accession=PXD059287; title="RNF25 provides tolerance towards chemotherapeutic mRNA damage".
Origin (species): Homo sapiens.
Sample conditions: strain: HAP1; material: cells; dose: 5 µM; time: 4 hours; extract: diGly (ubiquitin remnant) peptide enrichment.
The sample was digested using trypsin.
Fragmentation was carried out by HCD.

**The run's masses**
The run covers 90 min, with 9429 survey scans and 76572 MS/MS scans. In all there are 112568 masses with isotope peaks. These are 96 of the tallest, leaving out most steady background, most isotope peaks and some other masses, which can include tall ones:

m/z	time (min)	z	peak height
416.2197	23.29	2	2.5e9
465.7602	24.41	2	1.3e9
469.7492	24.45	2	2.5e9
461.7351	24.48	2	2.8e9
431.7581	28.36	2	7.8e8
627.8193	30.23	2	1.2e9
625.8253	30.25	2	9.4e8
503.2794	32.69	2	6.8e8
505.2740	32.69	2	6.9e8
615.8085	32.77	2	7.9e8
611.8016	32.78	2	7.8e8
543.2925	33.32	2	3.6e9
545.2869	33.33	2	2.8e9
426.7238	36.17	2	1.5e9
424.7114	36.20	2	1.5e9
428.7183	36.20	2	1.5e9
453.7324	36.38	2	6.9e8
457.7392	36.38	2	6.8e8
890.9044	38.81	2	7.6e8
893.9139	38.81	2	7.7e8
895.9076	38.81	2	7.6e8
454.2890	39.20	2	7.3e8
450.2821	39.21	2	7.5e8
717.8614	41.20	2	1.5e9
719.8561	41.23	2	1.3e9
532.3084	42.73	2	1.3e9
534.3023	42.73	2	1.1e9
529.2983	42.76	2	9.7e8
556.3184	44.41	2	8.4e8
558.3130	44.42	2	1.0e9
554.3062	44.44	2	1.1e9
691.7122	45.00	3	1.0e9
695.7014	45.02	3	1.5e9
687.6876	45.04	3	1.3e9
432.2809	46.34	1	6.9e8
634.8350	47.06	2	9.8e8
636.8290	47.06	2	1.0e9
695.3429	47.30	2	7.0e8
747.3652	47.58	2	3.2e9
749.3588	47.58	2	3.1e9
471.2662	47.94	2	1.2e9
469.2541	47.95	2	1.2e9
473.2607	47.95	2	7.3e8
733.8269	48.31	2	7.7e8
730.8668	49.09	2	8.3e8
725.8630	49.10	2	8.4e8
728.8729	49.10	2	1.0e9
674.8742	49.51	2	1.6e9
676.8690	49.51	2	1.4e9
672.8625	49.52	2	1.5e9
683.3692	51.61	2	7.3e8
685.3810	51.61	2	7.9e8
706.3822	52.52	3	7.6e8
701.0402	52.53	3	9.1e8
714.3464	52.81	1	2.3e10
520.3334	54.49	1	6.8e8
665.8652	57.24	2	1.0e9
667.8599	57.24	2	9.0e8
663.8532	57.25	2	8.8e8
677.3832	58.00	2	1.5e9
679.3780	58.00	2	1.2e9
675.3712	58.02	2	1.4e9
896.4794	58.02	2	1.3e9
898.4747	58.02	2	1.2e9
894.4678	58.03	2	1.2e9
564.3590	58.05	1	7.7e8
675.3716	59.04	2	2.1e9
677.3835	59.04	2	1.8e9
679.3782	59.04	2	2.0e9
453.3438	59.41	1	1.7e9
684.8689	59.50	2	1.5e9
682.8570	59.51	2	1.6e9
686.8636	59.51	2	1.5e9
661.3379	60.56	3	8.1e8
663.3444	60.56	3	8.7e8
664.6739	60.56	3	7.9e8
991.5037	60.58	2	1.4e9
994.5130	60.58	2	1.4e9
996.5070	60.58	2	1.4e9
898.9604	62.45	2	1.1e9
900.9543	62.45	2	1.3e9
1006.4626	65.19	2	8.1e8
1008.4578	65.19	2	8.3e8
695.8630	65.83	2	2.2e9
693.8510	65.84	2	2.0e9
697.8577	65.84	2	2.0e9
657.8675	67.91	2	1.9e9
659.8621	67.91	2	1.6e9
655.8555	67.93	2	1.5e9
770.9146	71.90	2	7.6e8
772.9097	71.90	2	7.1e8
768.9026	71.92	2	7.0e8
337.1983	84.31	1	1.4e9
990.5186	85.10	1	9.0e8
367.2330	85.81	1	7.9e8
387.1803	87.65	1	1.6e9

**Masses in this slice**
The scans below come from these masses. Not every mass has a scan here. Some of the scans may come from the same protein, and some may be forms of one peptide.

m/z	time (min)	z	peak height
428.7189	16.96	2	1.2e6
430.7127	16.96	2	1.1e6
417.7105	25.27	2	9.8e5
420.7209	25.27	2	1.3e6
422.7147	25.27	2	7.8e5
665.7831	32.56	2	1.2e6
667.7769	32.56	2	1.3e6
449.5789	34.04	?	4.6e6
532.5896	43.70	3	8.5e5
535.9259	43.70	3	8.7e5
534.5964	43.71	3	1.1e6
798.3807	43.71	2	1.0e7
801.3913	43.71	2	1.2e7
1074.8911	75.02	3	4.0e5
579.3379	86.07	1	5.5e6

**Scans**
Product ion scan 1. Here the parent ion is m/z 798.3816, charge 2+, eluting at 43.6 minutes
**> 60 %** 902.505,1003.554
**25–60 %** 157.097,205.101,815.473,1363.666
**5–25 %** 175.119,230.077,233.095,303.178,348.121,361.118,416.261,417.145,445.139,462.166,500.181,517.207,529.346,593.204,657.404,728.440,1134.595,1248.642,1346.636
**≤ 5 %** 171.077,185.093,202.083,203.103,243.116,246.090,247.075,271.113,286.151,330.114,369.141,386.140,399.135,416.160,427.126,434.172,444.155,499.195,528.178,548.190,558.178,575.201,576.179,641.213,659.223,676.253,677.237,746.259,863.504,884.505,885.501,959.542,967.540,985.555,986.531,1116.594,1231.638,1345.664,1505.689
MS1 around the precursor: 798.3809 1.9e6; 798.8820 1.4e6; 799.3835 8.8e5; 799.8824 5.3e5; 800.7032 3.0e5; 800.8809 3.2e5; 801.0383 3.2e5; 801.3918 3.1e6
Putative peptide: TMDNMTSSAQIIQR
ID confidence: 99%
What each peak is:
175.119 → y1
303.178 → y2
416.261 → y3
529.346 → y4
657.404 → y5
728.440 → y6
815.473 → y7
902.505 → y8
1003.554 → y9
1134.595 → y10
1248.642 → y11
1363.666 → y12
233.095 → b2
348.121 → b3
462.166 → b4
593.204 → b5
286.151 → y2-NH3
986.531 → y9-NH3
1345.664 → y12-H2O
1346.636 → y12-NH3
330.114 → b3-H2O
444.155 → b4-H2O
445.139 → b4-NH3
575.201 → b5-H2O
576.179 → b5-NH3
205.101 → a2
434.172 → a4
202.083 → int DN-CO
230.077 → int DN
246.090 → int NM
247.075 → int MD
361.118 → int MDN

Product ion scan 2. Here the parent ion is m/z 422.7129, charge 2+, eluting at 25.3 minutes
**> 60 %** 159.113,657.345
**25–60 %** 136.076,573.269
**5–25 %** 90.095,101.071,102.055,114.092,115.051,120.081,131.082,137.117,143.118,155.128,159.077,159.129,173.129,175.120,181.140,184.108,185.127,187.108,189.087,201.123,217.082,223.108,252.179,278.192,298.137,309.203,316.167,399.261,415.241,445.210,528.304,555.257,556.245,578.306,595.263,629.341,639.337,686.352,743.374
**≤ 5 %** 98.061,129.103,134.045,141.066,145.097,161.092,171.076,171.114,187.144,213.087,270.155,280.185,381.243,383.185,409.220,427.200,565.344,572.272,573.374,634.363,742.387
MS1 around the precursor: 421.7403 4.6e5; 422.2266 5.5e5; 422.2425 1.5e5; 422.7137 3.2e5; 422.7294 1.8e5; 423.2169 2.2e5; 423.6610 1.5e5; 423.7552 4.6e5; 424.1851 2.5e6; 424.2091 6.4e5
Putative peptide: TGIQEMR[Label:13C(6)15N(4)]
ID confidence: 99%
What each peak is:
185.127 → y1
316.167 → y2
445.210 → y3
573.269 → y4
686.352 → y5
743.374 → y6
159.077 → b2
427.200 → y3-H2O
555.257 → y4-H2O
556.245 → y4-NH3
141.066 → b2-H2O
131.082 → a2
101.071 → imm(Q)
102.055 → imm(E)

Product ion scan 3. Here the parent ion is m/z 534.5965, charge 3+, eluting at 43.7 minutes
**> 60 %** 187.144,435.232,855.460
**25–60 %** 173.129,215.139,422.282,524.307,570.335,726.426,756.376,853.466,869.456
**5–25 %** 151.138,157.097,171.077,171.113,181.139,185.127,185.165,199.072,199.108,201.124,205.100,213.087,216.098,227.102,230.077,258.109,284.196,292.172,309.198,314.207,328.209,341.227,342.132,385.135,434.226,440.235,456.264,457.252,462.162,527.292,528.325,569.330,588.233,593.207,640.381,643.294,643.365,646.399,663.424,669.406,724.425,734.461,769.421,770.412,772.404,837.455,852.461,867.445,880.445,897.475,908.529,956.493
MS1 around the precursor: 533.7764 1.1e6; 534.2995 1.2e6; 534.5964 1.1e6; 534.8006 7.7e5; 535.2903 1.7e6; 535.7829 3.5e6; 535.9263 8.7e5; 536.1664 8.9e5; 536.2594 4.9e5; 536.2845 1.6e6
Against scan 1, this peptide measures about 6.02 Da heavier. The peaks in common include scan 1's b4 and b5. Moved by the same mass: that scan's y1 to 181.139, y2 to 309.198, y3 to 422.282, y5 to 663.424, y6 to 734.461.
Putative peptide: TMDNMTSSAQIIQR[Label:13C(6)]
ID confidence: 90%
What each peak is:
181.139 → y1
309.198 → y2
422.282 → y3
663.424 → y5
734.461 → y6
908.529 → y8
462.162 → b4
593.207 → b5
292.172 → y2-NH3
646.399 → y5-NH3
205.100 → a2

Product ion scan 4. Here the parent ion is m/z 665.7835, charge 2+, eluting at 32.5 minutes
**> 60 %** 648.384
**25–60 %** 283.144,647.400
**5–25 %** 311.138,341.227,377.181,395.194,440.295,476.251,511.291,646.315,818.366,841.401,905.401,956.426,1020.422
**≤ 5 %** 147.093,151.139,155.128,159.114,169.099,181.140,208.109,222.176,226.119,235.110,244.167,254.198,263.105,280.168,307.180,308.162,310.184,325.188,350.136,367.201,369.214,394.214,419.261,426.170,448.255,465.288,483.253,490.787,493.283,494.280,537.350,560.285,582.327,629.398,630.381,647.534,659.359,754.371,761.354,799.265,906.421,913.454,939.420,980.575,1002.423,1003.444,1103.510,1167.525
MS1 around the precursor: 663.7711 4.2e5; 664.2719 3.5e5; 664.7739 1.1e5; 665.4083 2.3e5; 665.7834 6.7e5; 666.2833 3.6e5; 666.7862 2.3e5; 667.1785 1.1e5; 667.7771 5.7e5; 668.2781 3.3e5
Putative peptide: YFDSGDYNM[Oxidation]AK[Label:2H(4)]
ID confidence: 99%
What each peak is:
151.139 → y1
222.176 → y2
369.214 → y3
483.253 → y4
646.315 → y5
761.354 → y6
818.366 → y7
905.401 → y8
1020.422 → y9
311.138 → b2
426.170 → b3
754.371 → y7-CH4SO
841.401 → y8-CH4SO
956.426 → y9-CH4SO
1002.423 → y9-H2O
283.144 → a2
350.136 → int FDS

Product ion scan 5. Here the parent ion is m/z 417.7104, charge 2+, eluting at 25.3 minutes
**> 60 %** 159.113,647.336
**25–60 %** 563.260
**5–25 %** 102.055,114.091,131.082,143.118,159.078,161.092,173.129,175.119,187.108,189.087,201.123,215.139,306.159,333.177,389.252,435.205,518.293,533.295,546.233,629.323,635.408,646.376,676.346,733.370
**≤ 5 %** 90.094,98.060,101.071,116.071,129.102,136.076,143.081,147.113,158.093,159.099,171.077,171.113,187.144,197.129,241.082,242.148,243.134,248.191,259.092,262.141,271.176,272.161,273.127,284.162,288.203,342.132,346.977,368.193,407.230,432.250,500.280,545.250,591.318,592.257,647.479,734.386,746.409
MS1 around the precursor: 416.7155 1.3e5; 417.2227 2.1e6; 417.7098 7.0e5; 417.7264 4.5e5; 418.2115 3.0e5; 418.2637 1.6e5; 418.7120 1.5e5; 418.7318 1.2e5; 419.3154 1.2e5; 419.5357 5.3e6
Compared with scan 2, this peptide measures about 10.00 Da lighter. The peaks in common include scan 2's b2. Shifted by that mass: that scan's y1 to 175.119, y2 to 306.159, y3 to 435.205, y4 to 563.260, y5 to 676.346.
Putative peptide: TGIQEMR
ID confidence: 99%
What each peak is:
175.119 → y1
306.159 → y2
435.205 → y3
563.260 → y4
676.346 → y5
733.370 → y6
159.078 → b2
272.161 → b3
158.093 → y1-NH3
545.250 → y4-H2O
546.233 → y4-NH3
273.127 → y4-H2O 2+
131.082 → a2
101.071 → imm(Q)
102.055 → imm(E)
Looks chimeric with: SVEETLR, charge 2, m/z 417.22; its peaks: b2 187.108, y2 288.203, y3 389.252, y4 518.293, y5 647.336, y6 746.409

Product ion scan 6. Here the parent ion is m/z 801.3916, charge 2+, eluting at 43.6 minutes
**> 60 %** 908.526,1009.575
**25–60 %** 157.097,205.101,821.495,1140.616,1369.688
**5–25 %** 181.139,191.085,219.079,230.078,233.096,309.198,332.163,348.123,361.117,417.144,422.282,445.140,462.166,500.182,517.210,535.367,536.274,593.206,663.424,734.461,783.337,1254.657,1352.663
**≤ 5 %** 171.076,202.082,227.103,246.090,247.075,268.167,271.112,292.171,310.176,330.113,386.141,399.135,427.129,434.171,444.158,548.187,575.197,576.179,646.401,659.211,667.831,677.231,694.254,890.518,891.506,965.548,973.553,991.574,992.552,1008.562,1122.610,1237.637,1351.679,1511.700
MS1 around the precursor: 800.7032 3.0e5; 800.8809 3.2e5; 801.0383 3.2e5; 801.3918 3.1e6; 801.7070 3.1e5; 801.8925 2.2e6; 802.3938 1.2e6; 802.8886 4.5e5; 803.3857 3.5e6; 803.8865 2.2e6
Same neutral mass as scan 3, at another charge and at about the same time. Shared peaks include scan 3's b4, b5, y1, y2, y3, y5, y6 and y8.
Putative peptide: TMDNMTSSAQIIQR[Label:13C(6)]
ID confidence: 99%
What each peak is:
181.139 → y1
309.198 → y2
422.282 → y3
535.367 → y4
663.424 → y5
734.461 → y6
821.495 → y7
908.526 → y8
1009.575 → y9
1140.616 → y10
1254.657 → y11
1369.688 → y12
233.096 → b2
348.123 → b3
462.166 → b4
593.206 → b5
694.254 → b6
292.171 → y2-NH3
646.401 → y5-NH3
890.518 → y8-H2O
891.506 → y8-NH3
992.552 → y9-NH3
1122.610 → y10-H2O
1237.637 → y11-NH3
1351.679 → y12-H2O
1352.663 → y12-NH3
330.113 → b3-H2O
444.158 → b4-H2O
445.140 → b4-NH3
575.197 → b5-H2O
576.179 → b5-NH3
677.231 → b6-NH3
205.101 → a2
434.171 → a4
202.082 → int DN-CO
219.079 → int MD-CO
230.078 → int DN
246.090 → int NM
247.075 → int MD
361.117 → int MDN

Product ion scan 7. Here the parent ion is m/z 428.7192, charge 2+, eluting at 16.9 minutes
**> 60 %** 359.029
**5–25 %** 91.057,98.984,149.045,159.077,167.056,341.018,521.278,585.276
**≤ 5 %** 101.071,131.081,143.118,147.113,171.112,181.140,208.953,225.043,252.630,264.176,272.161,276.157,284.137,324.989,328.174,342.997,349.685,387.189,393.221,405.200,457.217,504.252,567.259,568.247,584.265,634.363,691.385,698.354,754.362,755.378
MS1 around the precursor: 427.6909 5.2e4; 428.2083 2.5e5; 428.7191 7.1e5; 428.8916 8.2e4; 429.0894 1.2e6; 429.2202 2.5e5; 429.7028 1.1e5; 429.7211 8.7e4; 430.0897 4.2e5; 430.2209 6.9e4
Against scan 5, the neutral mass is about 22.02 Da heavier. Shared peaks include that scan's b2 and b3. Shifted by that mass: that scan's y2 to 328.174, y3 to 457.217, y4 to 585.276, y5 to 698.354, y6 to 755.378.
Putative peptide: TGIQEM[Oxidation]R[Label:13C(6)]
ID confidence: 99%
What each peak is:
181.140 → y1
328.174 → y2
457.217 → y3
585.276 → y4
698.354 → y5
349.685 → y5 2+
755.378 → y6
159.077 → b2
272.161 → b3
264.176 → y2-CH4SO
393.221 → y3-CH4SO
521.278 → y4-CH4SO
567.259 → y4-H2O
568.247 → y4-NH3
284.137 → y4-H2O 2+
634.363 → y5-CH4SO
691.385 → y6-CH4SO
131.081 → a2
101.071 → imm(Q)

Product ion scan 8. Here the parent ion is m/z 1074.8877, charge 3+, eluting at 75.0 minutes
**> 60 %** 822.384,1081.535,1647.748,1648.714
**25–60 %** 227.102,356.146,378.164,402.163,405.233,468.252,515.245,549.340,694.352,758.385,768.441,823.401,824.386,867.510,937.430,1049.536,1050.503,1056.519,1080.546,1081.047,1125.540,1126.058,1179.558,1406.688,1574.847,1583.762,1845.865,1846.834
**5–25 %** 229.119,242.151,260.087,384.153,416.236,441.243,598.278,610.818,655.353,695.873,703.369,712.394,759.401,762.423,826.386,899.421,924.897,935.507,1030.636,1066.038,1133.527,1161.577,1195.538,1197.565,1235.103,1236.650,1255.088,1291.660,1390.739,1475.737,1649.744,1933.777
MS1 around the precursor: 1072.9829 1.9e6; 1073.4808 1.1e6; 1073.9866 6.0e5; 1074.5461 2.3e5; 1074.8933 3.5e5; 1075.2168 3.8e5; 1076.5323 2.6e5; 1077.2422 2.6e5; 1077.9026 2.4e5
Putative peptide: K[GG]GPAPELQGVEVALAPEELELDPMAM[Oxidation]TQK with an M+1 precursor
ID confidence: 65%
Lower-ranked matches: K[GG]GPAPELQGVEVALAPEELELDPM[Oxidation]AMTQK with an M+1 precursor, 25%
The peaks do not settle the modification site.
What each peak is (best match):
822.384 → y7
937.430 → y8
1050.503 → y9
1179.558 → y10
1647.748 → y14
824.386 → y14 2+
1066.038 → y19 2+
468.252 → b4
694.352 → b6
935.507 → b8
610.818 → b11 2+
1390.739 → b13
695.873 → b13 2+
1574.847 → b15
758.385 → y7-CH4SO
1583.762 → y14-CH4SO
356.146 → int PEE
598.278 → int PEELE

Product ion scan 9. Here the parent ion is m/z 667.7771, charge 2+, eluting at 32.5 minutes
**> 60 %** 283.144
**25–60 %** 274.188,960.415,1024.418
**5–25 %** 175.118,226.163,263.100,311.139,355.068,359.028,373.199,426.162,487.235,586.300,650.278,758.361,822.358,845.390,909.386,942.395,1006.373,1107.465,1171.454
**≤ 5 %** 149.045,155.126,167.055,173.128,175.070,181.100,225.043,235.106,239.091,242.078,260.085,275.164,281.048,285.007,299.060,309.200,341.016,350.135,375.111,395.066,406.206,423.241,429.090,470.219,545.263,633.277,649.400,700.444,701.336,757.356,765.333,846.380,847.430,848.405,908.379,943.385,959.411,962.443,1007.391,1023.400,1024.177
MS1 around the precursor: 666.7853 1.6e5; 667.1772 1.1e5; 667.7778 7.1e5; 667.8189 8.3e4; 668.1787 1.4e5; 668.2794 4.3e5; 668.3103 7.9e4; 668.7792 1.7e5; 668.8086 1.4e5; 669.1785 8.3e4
Relative to scan 4, the neutral mass is about 3.99 Da heavier. Recurring here: scan 4's b2 and b3. Shifted by that mass: that scan's y1 to 155.126, y2 to 226.163, y3 to 373.199, y4 to 487.235, y6 to 765.333.
Putative peptide: YFDSGDYNM[Oxidation]AK[Label:13C(6)15N(2)]
ID confidence: 99%
What each peak is:
155.126 → y1
226.163 → y2
373.199 → y3
487.235 → y4
765.333 → y6
822.358 → y7
909.386 → y8
1024.418 → y9
311.139 → b2
426.162 → b3
309.200 → y3-CH4SO
423.241 → y4-CH4SO
470.219 → y4-NH3
633.277 → y5-NH3
701.336 → y6-CH4SO
845.390 → y8-CH4SO
960.415 → y9-CH4SO
1007.391 → y9-NH3
283.144 → a2
235.106 → int FD-CO
242.078 → int DSG-H2O
260.085 → int DSG
263.100 → int FD
350.135 → int FDS
375.111 → int DSGD

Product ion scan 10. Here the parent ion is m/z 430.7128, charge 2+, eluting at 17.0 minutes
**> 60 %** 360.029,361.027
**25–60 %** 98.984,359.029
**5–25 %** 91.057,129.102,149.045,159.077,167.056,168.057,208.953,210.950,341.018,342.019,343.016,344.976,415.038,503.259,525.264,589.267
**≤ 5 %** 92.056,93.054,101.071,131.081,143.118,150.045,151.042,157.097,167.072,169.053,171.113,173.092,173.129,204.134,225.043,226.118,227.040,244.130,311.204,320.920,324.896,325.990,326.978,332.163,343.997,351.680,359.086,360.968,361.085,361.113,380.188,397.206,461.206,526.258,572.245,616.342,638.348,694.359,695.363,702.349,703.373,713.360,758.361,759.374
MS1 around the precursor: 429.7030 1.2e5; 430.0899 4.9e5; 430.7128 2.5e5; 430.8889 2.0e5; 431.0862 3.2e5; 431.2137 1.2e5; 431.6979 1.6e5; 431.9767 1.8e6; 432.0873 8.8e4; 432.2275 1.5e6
Compared with scan 2, this peptide measures about 16.00 Da heavier. The peaks in common include scan 2's b2. Moved by the same mass: scan 2's y2 to 332.163, y3 to 461.206, y4 to 589.267, y5 to 702.349, y6 to 759.374.
Putative peptide: TGIQEM[Oxidation]R[Label:13C(6)15N(4)]
ID confidence: 75%
What each peak is:
332.163 → y2
461.206 → y3
589.267 → y4
702.349 → y5
351.680 → y5 2+
759.374 → y6
380.188 → y6 2+
159.077 → b2
397.206 → y3-CH4SO
525.264 → y4-CH4SO
572.245 → y4-NH3
638.348 → y5-CH4SO
131.081 → a2
101.071 → imm(Q)

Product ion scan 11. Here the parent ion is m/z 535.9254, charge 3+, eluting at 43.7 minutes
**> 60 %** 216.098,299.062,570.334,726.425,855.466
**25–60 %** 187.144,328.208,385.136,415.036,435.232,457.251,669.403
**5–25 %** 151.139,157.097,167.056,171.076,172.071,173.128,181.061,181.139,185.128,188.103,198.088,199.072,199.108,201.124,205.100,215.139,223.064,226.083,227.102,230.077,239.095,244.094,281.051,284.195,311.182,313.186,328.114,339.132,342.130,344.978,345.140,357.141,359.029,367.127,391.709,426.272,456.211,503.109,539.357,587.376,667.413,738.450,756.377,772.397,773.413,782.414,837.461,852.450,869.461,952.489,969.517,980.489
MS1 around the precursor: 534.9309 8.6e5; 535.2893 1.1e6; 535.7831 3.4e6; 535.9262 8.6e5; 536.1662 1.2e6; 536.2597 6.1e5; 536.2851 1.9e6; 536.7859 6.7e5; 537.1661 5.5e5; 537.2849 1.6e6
Relative to scan 1, the neutral mass is about 10.01 Da heavier. Shifted by that mass: that scan's y1 to 185.128, y2 to 313.186, y3 to 426.272, y4 to 539.357, y5 to 667.413.
Putative peptide: TMDNMTSSAQIIQR[Label:13C(6)15N(4)]
ID confidence: 80%
What each peak is:
185.128 → y1
313.186 → y2
157.097 → y2 2+
426.272 → y3
539.357 → y4
667.413 → y5
738.450 → y6
205.100 → a2

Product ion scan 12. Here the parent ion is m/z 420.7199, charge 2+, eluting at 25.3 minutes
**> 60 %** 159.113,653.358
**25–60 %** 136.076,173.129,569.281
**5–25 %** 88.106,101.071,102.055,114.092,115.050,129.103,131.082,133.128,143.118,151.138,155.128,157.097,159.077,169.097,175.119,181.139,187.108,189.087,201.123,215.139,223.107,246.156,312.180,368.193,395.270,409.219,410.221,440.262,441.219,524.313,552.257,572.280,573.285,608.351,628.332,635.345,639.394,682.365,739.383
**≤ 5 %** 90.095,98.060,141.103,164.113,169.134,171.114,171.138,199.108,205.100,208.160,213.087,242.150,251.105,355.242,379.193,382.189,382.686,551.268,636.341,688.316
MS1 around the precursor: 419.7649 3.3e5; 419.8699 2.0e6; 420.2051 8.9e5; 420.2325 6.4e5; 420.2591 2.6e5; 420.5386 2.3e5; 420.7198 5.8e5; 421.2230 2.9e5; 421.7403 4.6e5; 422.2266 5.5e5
Relative to scan 5, the neutral mass is about 6.02 Da heavier. Shared peaks include that scan's b2. Shifted by that mass: scan 5's y1 to 181.139, y2 to 312.180, y3 to 441.219, y4 to 569.281, y5 to 682.365.
Putative peptide: TGIQEMR[Label:13C(6)]
ID confidence: 99%
What each peak is:
181.139 → y1
312.180 → y2
441.219 → y3
569.281 → y4
682.365 → y5
739.383 → y6
159.077 → b2
164.113 → y1-NH3
551.268 → y4-H2O
552.257 → y4-NH3
131.082 → a2
101.071 → imm(Q)
102.055 → imm(E)

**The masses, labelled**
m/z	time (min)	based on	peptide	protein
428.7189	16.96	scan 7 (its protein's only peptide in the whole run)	TGIQEM[Oxidation]R[Label:13C(6)]	SF3B2 (rests on one peptide)
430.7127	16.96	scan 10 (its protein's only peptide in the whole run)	TGIQEM[Oxidation]R[Label:13C(6)15N(4)] (uncertain)	SF3B2, if the peptide is right (rests on one peptide)
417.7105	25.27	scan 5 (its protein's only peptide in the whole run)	TGIQEMR	SF3B2 (rests on one peptide)
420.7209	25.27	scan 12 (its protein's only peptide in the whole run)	TGIQEMR[Label:13C(6)]	SF3B2 (rests on one peptide)
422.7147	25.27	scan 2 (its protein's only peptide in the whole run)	TGIQEMR[Label:13C(6)15N(4)]	SF3B2 (rests on one peptide)
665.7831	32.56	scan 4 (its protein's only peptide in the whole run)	YFDSGDYNM[Oxidation]AK[Label:2H(4)]	ENSA (or a close relative) (rests on one peptide)
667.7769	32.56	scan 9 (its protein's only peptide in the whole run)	YFDSGDYNM[Oxidation]AK[Label:13C(6)15N(2)]	ENSA (or a close relative) (rests on one peptide)
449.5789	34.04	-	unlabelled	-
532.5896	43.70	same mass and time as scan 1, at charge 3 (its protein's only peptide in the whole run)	TMDNMTSSAQIIQR	RBM7 (rests on one peptide)
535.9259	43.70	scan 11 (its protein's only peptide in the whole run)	TMDNMTSSAQIIQR[Label:13C(6)15N(4)] (uncertain)	RBM7, if the peptide is right (rests on one peptide)
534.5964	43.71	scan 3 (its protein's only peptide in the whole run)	TMDNMTSSAQIIQR[Label:13C(6)]	RBM7 (rests on one peptide)
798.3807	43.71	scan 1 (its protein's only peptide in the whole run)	TMDNMTSSAQIIQR	RBM7 (rests on one peptide)
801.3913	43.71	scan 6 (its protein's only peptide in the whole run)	TMDNMTSSAQIIQR[Label:13C(6)]	RBM7 (rests on one peptide)
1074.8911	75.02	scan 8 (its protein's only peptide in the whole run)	K[GG]GPAPELQGVEVALAPEELELDPMAM[Oxidation]TQK with an M+1 precursor (site uncertain)	SF3B2 (rests on one peptide)
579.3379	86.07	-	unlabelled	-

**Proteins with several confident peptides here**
- Scans 2, 5, 7, 8 and 12: 2 peptides of Splicing factor 3B subunit 2 (SF3B2, Q13435). These scans cover residues 531-537 and 815-843 of its 895 residues. Scan 10 may belong here too.